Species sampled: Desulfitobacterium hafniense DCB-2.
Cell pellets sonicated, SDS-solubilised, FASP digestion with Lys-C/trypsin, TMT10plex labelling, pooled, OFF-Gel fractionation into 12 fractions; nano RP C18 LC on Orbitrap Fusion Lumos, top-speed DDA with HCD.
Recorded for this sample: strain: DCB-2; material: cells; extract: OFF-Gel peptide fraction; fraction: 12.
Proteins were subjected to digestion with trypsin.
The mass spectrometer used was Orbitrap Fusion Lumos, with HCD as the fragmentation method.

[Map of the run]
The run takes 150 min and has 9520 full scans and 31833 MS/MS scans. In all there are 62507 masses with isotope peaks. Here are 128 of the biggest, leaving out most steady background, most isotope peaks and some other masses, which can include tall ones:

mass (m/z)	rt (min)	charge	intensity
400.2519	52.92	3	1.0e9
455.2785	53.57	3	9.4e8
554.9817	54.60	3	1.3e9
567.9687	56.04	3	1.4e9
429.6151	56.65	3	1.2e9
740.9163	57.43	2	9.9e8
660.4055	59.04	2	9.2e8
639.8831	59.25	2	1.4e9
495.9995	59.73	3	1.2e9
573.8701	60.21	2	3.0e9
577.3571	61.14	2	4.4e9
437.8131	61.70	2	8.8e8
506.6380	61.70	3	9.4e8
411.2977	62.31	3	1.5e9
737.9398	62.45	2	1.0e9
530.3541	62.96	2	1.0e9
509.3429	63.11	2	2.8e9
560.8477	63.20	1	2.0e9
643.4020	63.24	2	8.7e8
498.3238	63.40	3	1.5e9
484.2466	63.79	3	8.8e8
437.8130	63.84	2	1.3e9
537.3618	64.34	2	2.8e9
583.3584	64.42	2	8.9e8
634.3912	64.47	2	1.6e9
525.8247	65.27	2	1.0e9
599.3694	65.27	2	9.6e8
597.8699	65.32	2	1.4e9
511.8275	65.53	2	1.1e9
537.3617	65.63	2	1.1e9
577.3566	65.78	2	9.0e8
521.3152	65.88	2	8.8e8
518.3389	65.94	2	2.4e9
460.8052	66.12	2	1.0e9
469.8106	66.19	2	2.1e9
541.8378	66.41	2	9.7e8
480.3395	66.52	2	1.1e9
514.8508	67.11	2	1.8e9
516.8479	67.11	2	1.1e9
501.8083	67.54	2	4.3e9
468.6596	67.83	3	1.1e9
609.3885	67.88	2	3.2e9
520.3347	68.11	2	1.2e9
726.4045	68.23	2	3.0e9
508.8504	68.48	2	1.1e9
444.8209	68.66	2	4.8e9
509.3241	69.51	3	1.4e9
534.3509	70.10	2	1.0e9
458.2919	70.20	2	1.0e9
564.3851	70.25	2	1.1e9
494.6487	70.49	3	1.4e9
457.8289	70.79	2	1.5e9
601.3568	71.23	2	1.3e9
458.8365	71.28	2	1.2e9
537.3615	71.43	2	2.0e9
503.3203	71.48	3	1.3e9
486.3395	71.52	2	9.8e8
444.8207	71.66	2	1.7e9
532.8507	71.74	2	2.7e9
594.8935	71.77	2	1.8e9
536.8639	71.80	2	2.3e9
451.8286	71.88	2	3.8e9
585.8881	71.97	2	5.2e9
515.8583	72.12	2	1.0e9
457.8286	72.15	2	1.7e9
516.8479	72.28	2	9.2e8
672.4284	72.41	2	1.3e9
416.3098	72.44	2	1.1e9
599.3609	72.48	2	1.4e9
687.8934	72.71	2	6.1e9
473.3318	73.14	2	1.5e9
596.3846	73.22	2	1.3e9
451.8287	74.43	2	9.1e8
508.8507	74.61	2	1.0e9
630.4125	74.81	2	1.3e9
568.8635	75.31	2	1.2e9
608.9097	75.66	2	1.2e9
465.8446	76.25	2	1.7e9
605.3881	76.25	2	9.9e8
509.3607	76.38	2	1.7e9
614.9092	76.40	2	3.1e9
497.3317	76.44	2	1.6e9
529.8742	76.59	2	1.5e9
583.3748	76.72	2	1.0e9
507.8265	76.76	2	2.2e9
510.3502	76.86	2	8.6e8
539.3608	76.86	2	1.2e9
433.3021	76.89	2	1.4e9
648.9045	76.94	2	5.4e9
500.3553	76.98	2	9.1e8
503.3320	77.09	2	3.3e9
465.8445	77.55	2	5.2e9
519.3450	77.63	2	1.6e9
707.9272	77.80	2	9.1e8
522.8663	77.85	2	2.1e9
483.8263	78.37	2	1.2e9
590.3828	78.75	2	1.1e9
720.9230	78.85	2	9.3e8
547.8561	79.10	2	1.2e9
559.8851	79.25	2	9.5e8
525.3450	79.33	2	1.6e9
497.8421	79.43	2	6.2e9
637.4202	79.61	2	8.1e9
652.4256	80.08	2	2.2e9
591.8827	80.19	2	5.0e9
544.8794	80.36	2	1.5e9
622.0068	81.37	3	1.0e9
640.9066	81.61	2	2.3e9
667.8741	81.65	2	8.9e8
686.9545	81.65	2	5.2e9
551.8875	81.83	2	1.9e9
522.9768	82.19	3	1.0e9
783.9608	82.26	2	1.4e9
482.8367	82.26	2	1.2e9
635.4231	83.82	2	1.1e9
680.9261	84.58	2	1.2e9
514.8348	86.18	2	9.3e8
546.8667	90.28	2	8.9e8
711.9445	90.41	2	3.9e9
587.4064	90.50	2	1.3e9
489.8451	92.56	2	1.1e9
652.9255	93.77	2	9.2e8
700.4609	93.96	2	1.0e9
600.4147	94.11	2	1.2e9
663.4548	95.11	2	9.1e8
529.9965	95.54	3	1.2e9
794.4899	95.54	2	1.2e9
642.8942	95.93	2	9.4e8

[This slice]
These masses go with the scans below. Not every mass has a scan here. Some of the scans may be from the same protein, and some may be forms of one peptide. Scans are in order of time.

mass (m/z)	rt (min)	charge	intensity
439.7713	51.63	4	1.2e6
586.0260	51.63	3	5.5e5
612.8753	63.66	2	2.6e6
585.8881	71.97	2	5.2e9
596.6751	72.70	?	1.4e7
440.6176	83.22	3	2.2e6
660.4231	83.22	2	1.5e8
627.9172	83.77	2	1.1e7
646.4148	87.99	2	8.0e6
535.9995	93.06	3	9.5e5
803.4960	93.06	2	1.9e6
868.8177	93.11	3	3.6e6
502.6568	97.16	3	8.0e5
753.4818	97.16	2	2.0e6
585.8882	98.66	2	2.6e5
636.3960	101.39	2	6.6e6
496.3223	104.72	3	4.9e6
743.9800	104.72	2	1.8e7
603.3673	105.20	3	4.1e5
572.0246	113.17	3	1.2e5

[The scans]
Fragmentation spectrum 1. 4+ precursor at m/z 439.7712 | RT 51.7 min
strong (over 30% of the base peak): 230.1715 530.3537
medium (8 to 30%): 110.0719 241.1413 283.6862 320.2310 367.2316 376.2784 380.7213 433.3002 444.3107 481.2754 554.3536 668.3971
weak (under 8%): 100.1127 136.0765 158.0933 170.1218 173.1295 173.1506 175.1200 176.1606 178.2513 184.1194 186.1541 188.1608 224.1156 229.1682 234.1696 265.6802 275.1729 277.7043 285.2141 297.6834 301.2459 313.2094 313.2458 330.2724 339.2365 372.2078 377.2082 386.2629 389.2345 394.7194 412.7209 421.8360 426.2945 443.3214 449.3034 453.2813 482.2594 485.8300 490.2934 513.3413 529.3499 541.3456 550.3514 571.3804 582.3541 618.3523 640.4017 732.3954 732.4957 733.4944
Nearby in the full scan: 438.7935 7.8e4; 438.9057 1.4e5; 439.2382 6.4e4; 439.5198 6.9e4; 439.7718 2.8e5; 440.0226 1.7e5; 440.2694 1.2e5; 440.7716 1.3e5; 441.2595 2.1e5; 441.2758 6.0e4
Top candidate: [TMT6plex]-M[Oxidation]LQNHK[TMT6plex]PGK[TMT6plex] (confidence 0.99)
Peak identities: 376.2784 -> y1 | 433.3002 -> y2 | 530.3537 -> y3 | 265.6802 -> y3^2 | 444.3107 -> y4^2 | 377.2082 -> b1 | 490.2934 -> b2 | 618.3523 -> b3 | 732.3954 -> b4 | 426.2945 -> b2-CH4SO | 554.3536 -> b3-CH4SO | 668.3971 -> b4-CH4SO | 110.0719 -> imm(H) | 230.1715 -> whole tag

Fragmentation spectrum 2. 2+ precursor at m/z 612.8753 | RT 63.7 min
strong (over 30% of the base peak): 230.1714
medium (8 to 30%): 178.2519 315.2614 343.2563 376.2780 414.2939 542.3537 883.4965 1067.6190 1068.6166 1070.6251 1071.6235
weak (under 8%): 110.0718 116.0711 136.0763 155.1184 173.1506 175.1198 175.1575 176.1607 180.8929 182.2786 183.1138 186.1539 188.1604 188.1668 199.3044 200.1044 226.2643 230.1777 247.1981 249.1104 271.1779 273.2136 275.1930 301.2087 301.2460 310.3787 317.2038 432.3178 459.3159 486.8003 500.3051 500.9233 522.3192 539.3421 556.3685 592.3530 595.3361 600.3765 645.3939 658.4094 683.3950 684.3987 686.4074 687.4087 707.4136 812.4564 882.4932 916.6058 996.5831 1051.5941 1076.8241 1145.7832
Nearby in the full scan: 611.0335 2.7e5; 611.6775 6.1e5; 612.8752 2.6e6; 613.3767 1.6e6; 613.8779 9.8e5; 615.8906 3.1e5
Top candidate: unidentified

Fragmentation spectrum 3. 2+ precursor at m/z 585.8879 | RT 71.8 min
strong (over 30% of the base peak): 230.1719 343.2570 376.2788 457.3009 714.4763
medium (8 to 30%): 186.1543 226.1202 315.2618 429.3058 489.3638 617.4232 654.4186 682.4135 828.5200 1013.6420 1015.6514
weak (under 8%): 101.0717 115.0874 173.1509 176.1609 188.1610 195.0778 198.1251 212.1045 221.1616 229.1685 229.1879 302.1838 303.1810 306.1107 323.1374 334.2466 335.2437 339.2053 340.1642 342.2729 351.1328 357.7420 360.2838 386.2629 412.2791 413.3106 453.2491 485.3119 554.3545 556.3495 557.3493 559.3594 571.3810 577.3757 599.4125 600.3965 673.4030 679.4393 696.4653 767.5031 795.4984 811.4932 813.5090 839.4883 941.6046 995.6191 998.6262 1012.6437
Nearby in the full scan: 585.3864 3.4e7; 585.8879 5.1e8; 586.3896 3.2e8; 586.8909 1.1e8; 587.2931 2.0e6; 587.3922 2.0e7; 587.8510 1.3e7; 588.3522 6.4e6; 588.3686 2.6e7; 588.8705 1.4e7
Top candidate: [TMT6plex]-VGAPQLK[TMT6plex] (confidence 0.60)
Peak identities: 376.2788 -> y1 | 489.3638 -> y2 | 617.4232 -> y3 | 714.4763 -> y4 | 357.7420 -> y4^2 | 386.2629 -> b2 | 457.3009 -> b3 | 554.3545 -> b4 | 682.4135 -> b5 | 795.4984 -> b6 | 599.4125 -> y3-H2O | 600.3965 -> y3-NH3 | 696.4653 -> y4-H2O | 429.3058 -> a3 | 654.4186 -> a5 | 767.5031 -> a6 | 577.3757 -> parent-NH3^2 | 226.1202 -> internal GAP | 339.2053 -> internal PQL | 101.0717 -> imm(Q) | 230.1719 -> whole tag

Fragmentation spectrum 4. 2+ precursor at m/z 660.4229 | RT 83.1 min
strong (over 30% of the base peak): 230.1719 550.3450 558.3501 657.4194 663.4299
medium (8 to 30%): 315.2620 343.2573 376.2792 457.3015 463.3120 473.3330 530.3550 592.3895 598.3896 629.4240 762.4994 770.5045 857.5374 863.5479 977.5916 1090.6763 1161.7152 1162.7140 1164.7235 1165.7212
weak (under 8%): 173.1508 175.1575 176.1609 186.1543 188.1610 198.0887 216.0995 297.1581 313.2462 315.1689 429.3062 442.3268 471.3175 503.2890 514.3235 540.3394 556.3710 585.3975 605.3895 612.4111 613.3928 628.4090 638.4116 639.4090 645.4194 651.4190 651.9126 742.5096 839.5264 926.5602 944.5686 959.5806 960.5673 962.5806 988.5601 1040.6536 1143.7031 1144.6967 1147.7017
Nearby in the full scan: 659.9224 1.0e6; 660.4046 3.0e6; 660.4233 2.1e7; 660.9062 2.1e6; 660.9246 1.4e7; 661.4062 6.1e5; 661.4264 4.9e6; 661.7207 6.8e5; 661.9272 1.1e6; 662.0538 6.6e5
Top candidate: [TMT6plex]-INTVLSSK[TMT6plex] (confidence 0.99)
Peak identities: 376.2792 -> y1 | 463.3120 -> y2 | 550.3450 -> y3 | 663.4299 -> y4 | 762.4994 -> y5 | 863.5479 -> y6 | 977.5916 -> y7 | 343.2573 -> b1 | 457.3015 -> b2 | 558.3501 -> b3 | 657.4194 -> b4 | 770.5045 -> b5 | 857.5374 -> b6 | 944.5686 -> b7 | 645.4194 -> y4-H2O | 959.5806 -> y7-H2O | 960.5673 -> y7-NH3 | 540.3394 -> b3-H2O | 639.4090 -> b4-H2O | 839.5264 -> b6-H2O | 926.5602 -> b7-H2O | 315.2620 -> a1 | 429.3062 -> a2 | 530.3550 -> a3 | 629.4240 -> a4 | 742.5096 -> a5 | 651.4190 -> parent-H2O^2 | 651.9126 -> parent-NH3^2 | 198.0887 -> internal NT-H2O | 216.0995 -> internal NT | 297.1581 -> internal NTV-H2O | 315.1689 -> internal NTV | 230.1719 -> whole tag

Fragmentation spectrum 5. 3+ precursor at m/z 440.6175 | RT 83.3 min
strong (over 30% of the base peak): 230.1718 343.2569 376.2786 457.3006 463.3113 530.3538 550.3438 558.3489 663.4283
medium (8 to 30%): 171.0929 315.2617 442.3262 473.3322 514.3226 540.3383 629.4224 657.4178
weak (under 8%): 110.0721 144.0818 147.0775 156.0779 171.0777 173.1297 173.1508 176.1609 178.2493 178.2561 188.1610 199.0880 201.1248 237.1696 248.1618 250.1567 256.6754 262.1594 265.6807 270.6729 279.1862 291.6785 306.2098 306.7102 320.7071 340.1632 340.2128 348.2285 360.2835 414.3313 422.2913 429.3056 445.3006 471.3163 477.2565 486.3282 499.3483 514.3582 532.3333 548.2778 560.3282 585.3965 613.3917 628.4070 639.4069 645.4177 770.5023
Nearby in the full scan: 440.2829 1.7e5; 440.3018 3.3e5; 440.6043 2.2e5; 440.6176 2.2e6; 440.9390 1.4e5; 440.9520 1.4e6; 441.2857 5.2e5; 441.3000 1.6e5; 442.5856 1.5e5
Same neutral mass as scan 4, at another charge and at about the same time. Shared peaks include that scan's b2, b3, b4, b5, y1, y2, y3 and y4.
Top candidate: [TMT6plex]-INTVLSSK[TMT6plex] (confidence 0.99)
Peak identities: 376.2786 -> y1 | 463.3113 -> y2 | 550.3438 -> y3 | 663.4283 -> y4 | 343.2569 -> b1 | 457.3006 -> b2 | 558.3489 -> b3 | 657.4178 -> b4 | 770.5023 -> b5 | 445.3006 -> y2-H2O | 532.3333 -> y3-H2O | 645.4177 -> y4-H2O | 540.3383 -> b3-H2O | 639.4069 -> b4-H2O | 315.2617 -> a1 | 429.3056 -> a2 | 530.3538 -> a3 | 629.4224 -> a4 | 173.1297 -> internal TV-CO | 201.1248 -> internal TV | 230.1718 -> whole tag

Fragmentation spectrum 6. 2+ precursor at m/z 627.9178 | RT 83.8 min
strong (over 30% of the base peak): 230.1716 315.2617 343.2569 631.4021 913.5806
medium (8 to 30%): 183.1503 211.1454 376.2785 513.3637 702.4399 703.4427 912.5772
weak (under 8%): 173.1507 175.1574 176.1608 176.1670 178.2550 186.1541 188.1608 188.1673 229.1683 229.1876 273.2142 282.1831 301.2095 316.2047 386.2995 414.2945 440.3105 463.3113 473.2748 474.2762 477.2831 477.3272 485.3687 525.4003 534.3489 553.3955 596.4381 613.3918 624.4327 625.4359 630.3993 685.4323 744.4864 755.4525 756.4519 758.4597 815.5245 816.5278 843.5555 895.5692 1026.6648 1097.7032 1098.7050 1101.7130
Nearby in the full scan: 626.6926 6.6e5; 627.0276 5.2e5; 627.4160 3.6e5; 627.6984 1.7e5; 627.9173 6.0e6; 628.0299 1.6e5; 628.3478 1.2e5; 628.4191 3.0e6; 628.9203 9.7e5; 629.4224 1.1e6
Top candidate: [TMT6plex]-IPLAPGTK[TMT6plex] (confidence 0.99)
Peak identities: 376.2785 -> y1 | 477.3272 -> y2 | 534.3489 -> y3 | 631.4021 -> y4 | 316.2047 -> y4^2 | 702.4399 -> y5 | 815.5245 -> y6 | 912.5772 -> y7 | 343.2569 -> b1 | 440.3105 -> b2 | 553.3955 -> b3 | 624.4327 -> b4 | 613.3918 -> y4-H2O | 315.2617 -> a1 | 525.4003 -> a3 | 596.4381 -> a4 | 183.1503 -> internal PL-CO | 211.1454 -> internal PL | 282.1831 -> internal PLA | 230.1716 -> whole tag

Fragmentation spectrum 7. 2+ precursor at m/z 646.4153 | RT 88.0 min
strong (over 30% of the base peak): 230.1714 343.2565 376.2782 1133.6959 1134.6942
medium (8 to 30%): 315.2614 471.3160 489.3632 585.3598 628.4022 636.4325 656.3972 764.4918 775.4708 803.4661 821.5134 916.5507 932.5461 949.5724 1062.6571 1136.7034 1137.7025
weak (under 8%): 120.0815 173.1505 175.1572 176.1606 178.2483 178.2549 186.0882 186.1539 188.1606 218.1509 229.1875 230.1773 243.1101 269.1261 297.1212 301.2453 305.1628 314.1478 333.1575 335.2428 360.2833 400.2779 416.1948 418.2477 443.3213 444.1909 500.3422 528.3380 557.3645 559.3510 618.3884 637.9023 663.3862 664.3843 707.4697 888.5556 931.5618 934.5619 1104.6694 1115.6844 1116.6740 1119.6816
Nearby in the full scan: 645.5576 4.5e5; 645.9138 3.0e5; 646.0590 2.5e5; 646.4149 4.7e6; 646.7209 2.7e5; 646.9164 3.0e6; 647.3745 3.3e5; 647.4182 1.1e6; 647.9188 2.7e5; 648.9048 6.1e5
Top candidate: [TMT6plex]-LQGGAFLK[TMT6plex] (confidence 0.99)
Peak identities: 376.2782 -> y1 | 489.3632 -> y2 | 636.4325 -> y3 | 707.4697 -> y4 | 764.4918 -> y5 | 821.5134 -> y6 | 949.5724 -> y7 | 343.2565 -> b1 | 471.3160 -> b2 | 528.3380 -> b3 | 585.3598 -> b4 | 656.3972 -> b5 | 803.4661 -> b6 | 916.5507 -> b7 | 932.5461 -> y7-NH3 | 315.2614 -> a1 | 443.3213 -> a2 | 500.3422 -> a3 | 557.3645 -> a4 | 628.4022 -> a5 | 775.4708 -> a6 | 888.5556 -> a7 | 637.9023 -> parent-NH3^2 | 186.0882 -> internal QG | 243.1101 -> internal QGG | 314.1478 -> internal QGGA | 333.1575 -> internal GGAF | 120.0815 -> imm(F) | 230.1714 -> whole tag

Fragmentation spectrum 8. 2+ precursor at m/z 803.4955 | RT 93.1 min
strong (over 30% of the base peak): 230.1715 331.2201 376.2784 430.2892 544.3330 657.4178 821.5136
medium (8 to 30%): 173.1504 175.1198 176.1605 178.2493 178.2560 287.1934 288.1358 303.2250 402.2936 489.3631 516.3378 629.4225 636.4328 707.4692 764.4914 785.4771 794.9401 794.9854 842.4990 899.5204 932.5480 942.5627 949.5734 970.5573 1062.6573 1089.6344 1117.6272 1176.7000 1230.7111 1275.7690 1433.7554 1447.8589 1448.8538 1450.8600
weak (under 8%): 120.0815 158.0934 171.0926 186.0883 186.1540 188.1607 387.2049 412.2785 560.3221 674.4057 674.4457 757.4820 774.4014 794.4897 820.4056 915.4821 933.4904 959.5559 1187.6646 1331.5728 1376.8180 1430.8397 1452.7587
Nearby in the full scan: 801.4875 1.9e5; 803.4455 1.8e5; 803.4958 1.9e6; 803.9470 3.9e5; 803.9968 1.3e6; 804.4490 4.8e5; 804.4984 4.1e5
Compared with scan 7, this peptide measures about 314.16 Da heavier. Shared peaks include scan 7's y1, y2, y3, y4, y5, y6 and y7. Shifted by that mass: that scan's b1 to 657.4178 (b4 here), b2 to 785.4771 (b5 here), b3 to 842.4990 (b6 here), b4 to 899.5204 (b7 here), b5 to 970.5573 (b8 here).
Top candidate: [TMT6plex]-TVNLQGGAFLK[TMT6plex] (confidence 0.99)
Peak identities: 376.2784 -> y1 | 489.3631 -> y2 | 636.4328 -> y3 | 707.4692 -> y4 | 764.4914 -> y5 | 821.5136 -> y6 | 949.5734 -> y7 | 1062.6573 -> y8 | 1176.7000 -> y9 | 1275.7690 -> y10 | 331.2201 -> b1 | 430.2892 -> b2 | 544.3330 -> b3 | 657.4178 -> b4 | 785.4771 -> b5 | 842.4990 -> b6 | 899.5204 -> b7 | 970.5573 -> b8 | 1117.6272 -> b9 | 1230.7111 -> b10 | 932.5480 -> y7-NH3 | 412.2785 -> b2-H2O | 303.2250 -> a1 | 402.2936 -> a2 | 516.3378 -> a3 | 629.4225 -> a4 | 757.4820 -> a5 | 942.5627 -> a8 | 1089.6344 -> a9 | 794.4897 -> parent-H2O^2 | 794.9854 -> parent-NH3^2 | 158.0934 -> internal QG-CO | 186.0883 -> internal QG | 120.0815 -> imm(F) | 230.1715 -> whole tag

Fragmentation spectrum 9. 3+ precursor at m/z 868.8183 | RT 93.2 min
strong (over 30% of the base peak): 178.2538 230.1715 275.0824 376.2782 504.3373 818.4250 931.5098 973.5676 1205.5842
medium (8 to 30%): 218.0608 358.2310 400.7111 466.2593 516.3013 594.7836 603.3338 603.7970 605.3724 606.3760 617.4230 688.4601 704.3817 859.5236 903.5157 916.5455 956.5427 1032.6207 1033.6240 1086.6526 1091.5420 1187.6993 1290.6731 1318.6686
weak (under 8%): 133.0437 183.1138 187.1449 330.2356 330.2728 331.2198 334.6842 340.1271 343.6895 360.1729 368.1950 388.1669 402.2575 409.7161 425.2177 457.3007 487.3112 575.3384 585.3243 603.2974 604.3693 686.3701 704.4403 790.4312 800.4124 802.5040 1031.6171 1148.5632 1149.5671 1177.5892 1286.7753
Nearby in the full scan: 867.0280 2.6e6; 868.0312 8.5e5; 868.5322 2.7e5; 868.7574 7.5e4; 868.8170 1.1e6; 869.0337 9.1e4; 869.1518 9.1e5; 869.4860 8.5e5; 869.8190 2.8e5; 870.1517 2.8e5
Top candidate: [TMT6plex]-TAGGSTNIC[Carbamidomethyl]GGLVTIGGGNALQK[TMT6plex] (confidence 0.99)
Peak identities: 376.2782 -> y1 | 504.3373 -> y2 | 617.4230 -> y3 | 688.4601 -> y4 | 802.5040 -> y5 | 859.5236 -> y6 | 916.5455 -> y7 | 973.5676 -> y8 | 1086.6526 -> y9 | 1187.6993 -> y10 | 1286.7753 -> y11 | 331.2198 -> b1 | 402.2575 -> b2 | 516.3013 -> b4 | 603.3338 -> b5 | 704.3817 -> b6 | 818.4250 -> b7 | 931.5098 -> b8 | 1091.5420 -> b9 | 1148.5632 -> b10 | 1205.5842 -> b11 | 1318.6686 -> b12 | 487.3112 -> y2-NH3 | 956.5427 -> y8-NH3 | 585.3243 -> b5-H2O | 686.3701 -> b6-H2O | 800.4124 -> b7-H2O | 575.3384 -> a5 | 790.4312 -> a7 | 903.5157 -> a8 | 1177.5892 -> a11 | 1290.6731 -> a12 | 218.0608 -> internal C[Carbamidomethyl]G | 275.0824 -> internal C[Carbamidomethyl]GG | 388.1669 -> internal NIC[Carbamidomethyl] | 133.0437 -> imm(C(cam)) | 230.1715 -> whole tag | 1149.5671 -> b10 iso1

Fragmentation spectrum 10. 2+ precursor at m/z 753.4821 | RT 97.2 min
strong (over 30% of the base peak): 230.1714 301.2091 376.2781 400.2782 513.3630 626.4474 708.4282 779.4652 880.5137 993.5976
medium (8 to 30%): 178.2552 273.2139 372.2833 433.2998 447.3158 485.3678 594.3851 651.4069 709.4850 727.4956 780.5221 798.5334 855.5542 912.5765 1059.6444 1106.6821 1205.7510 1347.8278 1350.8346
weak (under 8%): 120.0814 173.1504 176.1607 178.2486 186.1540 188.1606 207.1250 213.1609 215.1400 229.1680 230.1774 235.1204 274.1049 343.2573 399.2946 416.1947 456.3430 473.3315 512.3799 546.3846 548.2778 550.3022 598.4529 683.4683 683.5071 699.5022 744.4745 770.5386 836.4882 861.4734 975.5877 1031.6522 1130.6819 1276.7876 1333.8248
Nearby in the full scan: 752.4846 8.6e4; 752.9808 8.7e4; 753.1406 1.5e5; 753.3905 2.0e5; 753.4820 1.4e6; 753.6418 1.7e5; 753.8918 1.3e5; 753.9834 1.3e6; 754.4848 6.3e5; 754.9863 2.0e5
Top candidate: [TMT6plex]-AVILTAGGFAK[TMT6plex] (confidence 0.99)
Peak identities: 376.2781 -> y1 | 447.3158 -> y2 | 594.3851 -> y3 | 651.4069 -> y4 | 708.4282 -> y5 | 779.4652 -> y6 | 880.5137 -> y7 | 993.5976 -> y8 | 1106.6821 -> y9 | 1205.7510 -> y10 | 301.2091 -> b1 | 400.2782 -> b2 | 513.3630 -> b3 | 626.4474 -> b4 | 727.4956 -> b5 | 798.5334 -> b6 | 855.5542 -> b7 | 912.5765 -> b8 | 1059.6444 -> b9 | 1130.6819 -> b10 | 975.5877 -> y8-H2O | 709.4850 -> b5-H2O | 780.5221 -> b6-H2O | 273.2139 -> a1 | 372.2833 -> a2 | 485.3678 -> a3 | 598.4529 -> a4 | 699.5022 -> a5 | 770.5386 -> a6 | 1031.6522 -> a9 | 744.4745 -> parent-H2O^2 | 213.1609 -> internal VI | 215.1400 -> internal LT | 120.0814 -> imm(F) | 230.1714 -> whole tag

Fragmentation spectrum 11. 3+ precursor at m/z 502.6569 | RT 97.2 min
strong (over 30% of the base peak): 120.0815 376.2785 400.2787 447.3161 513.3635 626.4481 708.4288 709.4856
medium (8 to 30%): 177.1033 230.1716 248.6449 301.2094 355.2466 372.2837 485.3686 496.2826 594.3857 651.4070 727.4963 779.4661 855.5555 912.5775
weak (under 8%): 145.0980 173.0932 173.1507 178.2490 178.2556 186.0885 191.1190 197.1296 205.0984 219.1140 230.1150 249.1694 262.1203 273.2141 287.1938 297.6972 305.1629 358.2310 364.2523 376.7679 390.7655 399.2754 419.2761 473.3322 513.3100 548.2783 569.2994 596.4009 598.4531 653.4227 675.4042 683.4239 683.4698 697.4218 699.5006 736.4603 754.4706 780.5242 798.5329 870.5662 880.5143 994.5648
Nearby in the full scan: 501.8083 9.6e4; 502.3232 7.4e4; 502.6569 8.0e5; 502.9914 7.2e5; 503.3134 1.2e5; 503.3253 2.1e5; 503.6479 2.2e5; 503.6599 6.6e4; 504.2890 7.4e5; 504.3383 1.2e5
Same neutral mass as scan 10, in a different charge state and at about the same time. Recurring here: that scan's b8, y1, y2, y3, y4, y5, y6 and y7.
Top candidate: [TMT6plex]-AVILTAGGFAK[TMT6plex] (confidence 0.99)
Peak identities: 376.2785 -> y1 | 447.3161 -> y2 | 594.3857 -> y3 | 297.6972 -> y3^2 | 651.4070 -> y4 | 708.4288 -> y5 | 779.4661 -> y6 | 880.5143 -> y7 | 301.2094 -> b1 | 400.2787 -> b2 | 513.3635 -> b3 | 626.4481 -> b4 | 727.4963 -> b5 | 798.5329 -> b6 | 855.5555 -> b7 | 912.5775 -> b8 | 709.4856 -> b5-H2O | 780.5242 -> b6-H2O | 273.2141 -> a1 | 372.2837 -> a2 | 485.3686 -> a3 | 598.4531 -> a4 | 699.5006 -> a5 | 145.0980 -> internal TA-CO | 173.0932 -> internal TA | 177.1033 -> internal GF-CO | 186.0885 -> internal AGG | 191.1190 -> internal FA-CO | 205.0984 -> internal GF | 219.1140 -> internal FA | 230.1150 -> internal TAG | 262.1203 -> internal GGF | 120.0815 -> imm(F) | 230.1716 -> whole tag

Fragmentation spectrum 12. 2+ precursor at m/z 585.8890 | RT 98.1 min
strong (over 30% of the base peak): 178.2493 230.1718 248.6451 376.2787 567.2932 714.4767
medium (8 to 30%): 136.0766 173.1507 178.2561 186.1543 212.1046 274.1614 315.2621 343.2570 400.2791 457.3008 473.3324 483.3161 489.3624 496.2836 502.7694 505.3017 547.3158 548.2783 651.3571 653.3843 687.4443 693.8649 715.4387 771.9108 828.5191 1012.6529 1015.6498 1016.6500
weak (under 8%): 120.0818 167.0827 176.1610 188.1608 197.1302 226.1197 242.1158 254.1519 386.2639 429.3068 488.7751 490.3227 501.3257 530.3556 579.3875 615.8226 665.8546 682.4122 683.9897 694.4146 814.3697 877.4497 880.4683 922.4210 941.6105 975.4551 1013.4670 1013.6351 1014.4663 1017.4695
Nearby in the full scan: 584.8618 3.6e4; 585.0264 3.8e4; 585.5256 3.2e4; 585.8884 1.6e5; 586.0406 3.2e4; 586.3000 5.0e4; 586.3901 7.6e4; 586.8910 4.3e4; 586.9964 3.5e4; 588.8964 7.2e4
Top candidate: [TMT6plex]-VGAQPLK[TMT6plex] (confidence 0.85)
Peak identities: 376.2787 -> y1 | 489.3624 -> y2 | 714.4767 -> y4 | 386.2639 -> b2 | 457.3008 -> b3 | 682.4122 -> b5 | 429.3068 -> a3 | 230.1718 -> whole tag

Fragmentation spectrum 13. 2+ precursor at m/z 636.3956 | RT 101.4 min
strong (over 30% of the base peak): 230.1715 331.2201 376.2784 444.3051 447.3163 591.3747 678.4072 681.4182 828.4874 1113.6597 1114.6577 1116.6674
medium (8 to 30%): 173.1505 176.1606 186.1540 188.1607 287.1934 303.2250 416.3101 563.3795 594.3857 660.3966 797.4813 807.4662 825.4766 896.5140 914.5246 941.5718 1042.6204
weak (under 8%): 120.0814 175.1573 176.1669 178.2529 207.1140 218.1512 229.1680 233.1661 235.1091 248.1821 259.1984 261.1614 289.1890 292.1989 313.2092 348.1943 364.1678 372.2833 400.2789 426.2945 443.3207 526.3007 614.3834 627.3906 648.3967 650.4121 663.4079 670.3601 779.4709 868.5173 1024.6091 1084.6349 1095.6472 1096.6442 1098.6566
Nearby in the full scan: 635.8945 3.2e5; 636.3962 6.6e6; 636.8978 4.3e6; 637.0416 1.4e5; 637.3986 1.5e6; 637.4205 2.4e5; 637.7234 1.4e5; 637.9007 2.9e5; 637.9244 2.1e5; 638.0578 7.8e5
Top candidate: [TMT6plex]-TLFSFAK[TMT6plex] (confidence 0.99)
Peak identities: 376.2784 -> y1 | 447.3163 -> y2 | 594.3857 -> y3 | 681.4182 -> y4 | 828.4874 -> y5 | 941.5718 -> y6 | 331.2201 -> b1 | 444.3051 -> b2 | 591.3747 -> b3 | 678.4072 -> b4 | 825.4766 -> b5 | 896.5140 -> b6 | 663.4079 -> y4-H2O | 426.2945 -> b2-H2O | 660.3966 -> b4-H2O | 807.4662 -> b5-H2O | 303.2250 -> a1 | 416.3101 -> a2 | 563.3795 -> a3 | 650.4121 -> a4 | 797.4813 -> a5 | 868.5173 -> a6 | 627.3906 -> parent-H2O^2 | 207.1140 -> internal FS-CO | 233.1661 -> internal LF-CO | 235.1091 -> internal FS | 261.1614 -> internal LF | 348.1943 -> internal LFS | 120.0814 -> imm(F) | 230.1715 -> whole tag

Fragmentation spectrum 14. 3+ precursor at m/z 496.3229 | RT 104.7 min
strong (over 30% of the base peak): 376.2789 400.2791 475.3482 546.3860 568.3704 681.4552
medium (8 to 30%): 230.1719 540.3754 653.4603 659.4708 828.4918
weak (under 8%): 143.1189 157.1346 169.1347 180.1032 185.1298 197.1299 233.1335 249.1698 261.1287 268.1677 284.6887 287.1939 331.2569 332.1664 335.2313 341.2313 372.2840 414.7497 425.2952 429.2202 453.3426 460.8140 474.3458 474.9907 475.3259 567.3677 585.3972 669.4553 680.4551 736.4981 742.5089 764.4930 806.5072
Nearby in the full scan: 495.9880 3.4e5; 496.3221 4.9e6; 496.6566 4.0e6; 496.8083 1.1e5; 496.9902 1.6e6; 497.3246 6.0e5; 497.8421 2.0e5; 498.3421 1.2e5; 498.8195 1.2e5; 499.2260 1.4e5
Top candidate: [TMT6plex]-GLPALM[Oxidation]LAVK[TMT6plex] (confidence 0.99)
Peak identities: 376.2789 -> y1 | 475.3482 -> y2 | 546.3860 -> y3 | 659.4708 -> y4 | 806.5072 -> y5 | 287.1939 -> b1 | 400.2791 -> b2 | 568.3704 -> b4 | 681.4552 -> b5 | 828.4918 -> b6 | 742.5089 -> y5-CH4SO | 764.4930 -> b6-CH4SO | 372.2840 -> a2 | 540.3754 -> a4 | 653.4603 -> a5 | 474.9907 -> parent-CH4SO^3 | 157.1346 -> internal AL-CO | 185.1298 -> internal AL | 233.1335 -> internal LM[Oxidation]-CO | 261.1287 -> internal LM[Oxidation] | 332.1664 -> internal ALM[Oxidation] | 429.2202 -> internal PALM[Oxidation] | 230.1719 -> whole tag

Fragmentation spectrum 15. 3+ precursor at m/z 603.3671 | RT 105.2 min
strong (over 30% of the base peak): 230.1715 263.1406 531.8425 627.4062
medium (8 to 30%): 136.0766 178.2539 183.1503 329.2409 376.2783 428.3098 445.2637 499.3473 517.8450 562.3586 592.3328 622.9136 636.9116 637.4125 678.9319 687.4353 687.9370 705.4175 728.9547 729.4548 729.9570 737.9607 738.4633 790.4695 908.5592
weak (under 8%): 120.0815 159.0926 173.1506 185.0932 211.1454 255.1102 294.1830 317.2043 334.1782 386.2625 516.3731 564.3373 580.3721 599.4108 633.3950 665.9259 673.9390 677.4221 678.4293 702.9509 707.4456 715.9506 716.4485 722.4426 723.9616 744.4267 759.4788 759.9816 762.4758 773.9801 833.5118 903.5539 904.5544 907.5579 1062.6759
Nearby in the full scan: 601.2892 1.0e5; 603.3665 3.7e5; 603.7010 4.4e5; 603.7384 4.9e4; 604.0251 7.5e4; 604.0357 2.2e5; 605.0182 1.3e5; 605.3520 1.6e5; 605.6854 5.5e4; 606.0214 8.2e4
Top candidate: [TMT6plex]-SQFIK[TMT6plex]PITTAPF (confidence 0.99)
Peak identities: 263.1406 -> y2 | 334.1782 -> y3 | 317.2043 -> b1 | 445.2637 -> b2 | 592.3328 -> b3 | 705.4175 -> b4 | 1062.6759 -> b5 | 531.8425 -> b5^2 | 580.3721 -> b6^2 | 636.9116 -> b7^2 | 687.4353 -> b8^2 | 737.9607 -> b9^2 | 678.4293 -> b8-H2O^2 | 728.9547 -> b9-H2O^2 | 564.3373 -> a3 | 677.4221 -> a4 | 120.0815 -> imm(F) | 230.1715 -> whole tag | 637.4125 -> b7^2 iso1 | 678.9319 -> b8-H2O^2 iso1 | 687.9370 -> b8^2 iso1 | 729.4548 -> b9-H2O^2 iso1 | 729.9570 -> b9-H2O^2 iso2 | 738.4633 -> b9^2 iso1

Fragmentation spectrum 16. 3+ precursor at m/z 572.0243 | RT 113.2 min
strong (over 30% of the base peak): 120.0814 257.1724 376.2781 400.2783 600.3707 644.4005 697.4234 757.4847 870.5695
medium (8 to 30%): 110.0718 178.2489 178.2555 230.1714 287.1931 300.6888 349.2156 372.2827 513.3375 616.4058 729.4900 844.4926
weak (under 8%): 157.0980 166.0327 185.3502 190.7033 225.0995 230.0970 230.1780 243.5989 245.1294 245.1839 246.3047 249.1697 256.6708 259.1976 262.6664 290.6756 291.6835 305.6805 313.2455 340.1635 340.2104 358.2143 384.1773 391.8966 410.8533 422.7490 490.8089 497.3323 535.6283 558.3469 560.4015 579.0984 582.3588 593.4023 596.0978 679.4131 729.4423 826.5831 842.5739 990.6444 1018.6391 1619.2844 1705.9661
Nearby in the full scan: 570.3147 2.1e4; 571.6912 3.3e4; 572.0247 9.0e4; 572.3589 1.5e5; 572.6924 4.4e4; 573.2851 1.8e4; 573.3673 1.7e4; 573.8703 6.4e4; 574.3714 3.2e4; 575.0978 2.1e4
Top candidate: [TMT6plex]-GLPFLLFPSHK[TMT6plex] (confidence 0.99)
Peak identities: 376.2781 -> y1 | 513.3375 -> y2 | 257.1724 -> y2^2 | 600.3707 -> y3 | 300.6888 -> y3^2 | 697.4234 -> y4 | 349.2156 -> y4^2 | 844.4926 -> y5 | 422.7490 -> y5^2 | 287.1931 -> b1 | 400.2783 -> b2 | 497.3323 -> b3 | 644.4005 -> b4 | 757.4847 -> b5 | 870.5695 -> b6 | 582.3588 -> y3-H2O | 291.6835 -> y3-H2O^2 | 679.4131 -> y4-H2O | 340.2104 -> y4-H2O^2 | 259.1976 -> a1 | 372.2827 -> a2 | 616.4058 -> a4 | 729.4900 -> a5 | 842.5739 -> a6 | 225.0995 -> internal SH | 245.1294 -> internal PF | 358.2143 -> internal LPF | 110.0718 -> imm(H) | 120.0814 -> imm(F) | 230.1714 -> whole tag

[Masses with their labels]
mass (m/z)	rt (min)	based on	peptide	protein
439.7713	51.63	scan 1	[TMT6plex]-M[Oxidation]LQNHK[TMT6plex]PGK[TMT6plex]	Succinate dehydrogenase (B8FWV1)
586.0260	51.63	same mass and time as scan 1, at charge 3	[TMT6plex]-M[Oxidation]LQNHK[TMT6plex]PGK[TMT6plex]	Succinate dehydrogenase (B8FWV1)
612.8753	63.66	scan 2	unassigned	-
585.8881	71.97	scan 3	[TMT6plex]-VGAPQLK[TMT6plex] (uncertain)	-
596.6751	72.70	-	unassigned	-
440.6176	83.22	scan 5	[TMT6plex]-INTVLSSK[TMT6plex]	Flagellar protein FliL (B8FTR0)
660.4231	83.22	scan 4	[TMT6plex]-INTVLSSK[TMT6plex]	Flagellar protein FliL (B8FTR0)
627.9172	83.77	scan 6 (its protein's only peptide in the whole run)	[TMT6plex]-IPLAPGTK[TMT6plex]	Malate/L-lactate dehydrogenase (B8FR90) (rests on one peptide)
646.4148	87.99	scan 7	[TMT6plex]-LQGGAFLK[TMT6plex]	Flagellar protein FliL (B8FTR0)
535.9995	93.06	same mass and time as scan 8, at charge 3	[TMT6plex]-TVNLQGGAFLK[TMT6plex]	Flagellar protein FliL (B8FTR0)
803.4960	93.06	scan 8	[TMT6plex]-TVNLQGGAFLK[TMT6plex]	Flagellar protein FliL (B8FTR0)
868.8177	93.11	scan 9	[TMT6plex]-TAGGSTNIC[Carbamidomethyl]GGLVTIGGGNALQK[TMT6plex]	Succinate dehydrogenase (B8FWV1)
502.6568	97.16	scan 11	[TMT6plex]-AVILTAGGFAK[TMT6plex]	Succinate dehydrogenase (B8FWV1)
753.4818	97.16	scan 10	[TMT6plex]-AVILTAGGFAK[TMT6plex]	Succinate dehydrogenase (B8FWV1)
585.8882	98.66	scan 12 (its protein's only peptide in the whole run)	[TMT6plex]-VGAQPLK[TMT6plex]	Nitroreductase (B8G126) (rests on one peptide)
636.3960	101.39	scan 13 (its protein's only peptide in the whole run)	[TMT6plex]-TLFSFAK[TMT6plex]	GCN5-related N-acetyltransferase (B8G0N9) (rests on one peptide)
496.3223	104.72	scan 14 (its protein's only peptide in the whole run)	[TMT6plex]-GLPALM[Oxidation]LAVK[TMT6plex]	MazG family protein (B8FZC0) (rests on one peptide)
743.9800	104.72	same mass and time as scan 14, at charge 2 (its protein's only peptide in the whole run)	[TMT6plex]-GLPALM[Oxidation]LAVK[TMT6plex]	MazG family protein (B8FZC0) (rests on one peptide)
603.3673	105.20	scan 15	[TMT6plex]-SQFIK[TMT6plex]PITTAPF	Succinate dehydrogenase (B8FWV1)
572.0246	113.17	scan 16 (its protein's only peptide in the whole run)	[TMT6plex]-GLPFLLFPSHK[TMT6plex]	Branched-chain amino acid transport (B8FQ97) (rests on one peptide)

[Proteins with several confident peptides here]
- Scans 1, 9, 10, 11 and 15: 4 peptides of Succinate dehydrogenase (Dhaf_0773, B8FWV1). These scans cover residues 91-113, 272-282, 373-381 and 453-464 of its 542 residues.
- Scans 4, 5, 7 and 8: 3 peptides of Flagellar protein FliL (Dhaf_4144, B8FTR0). These scans cover residues 58-68 and 95-102 of its 142 residues.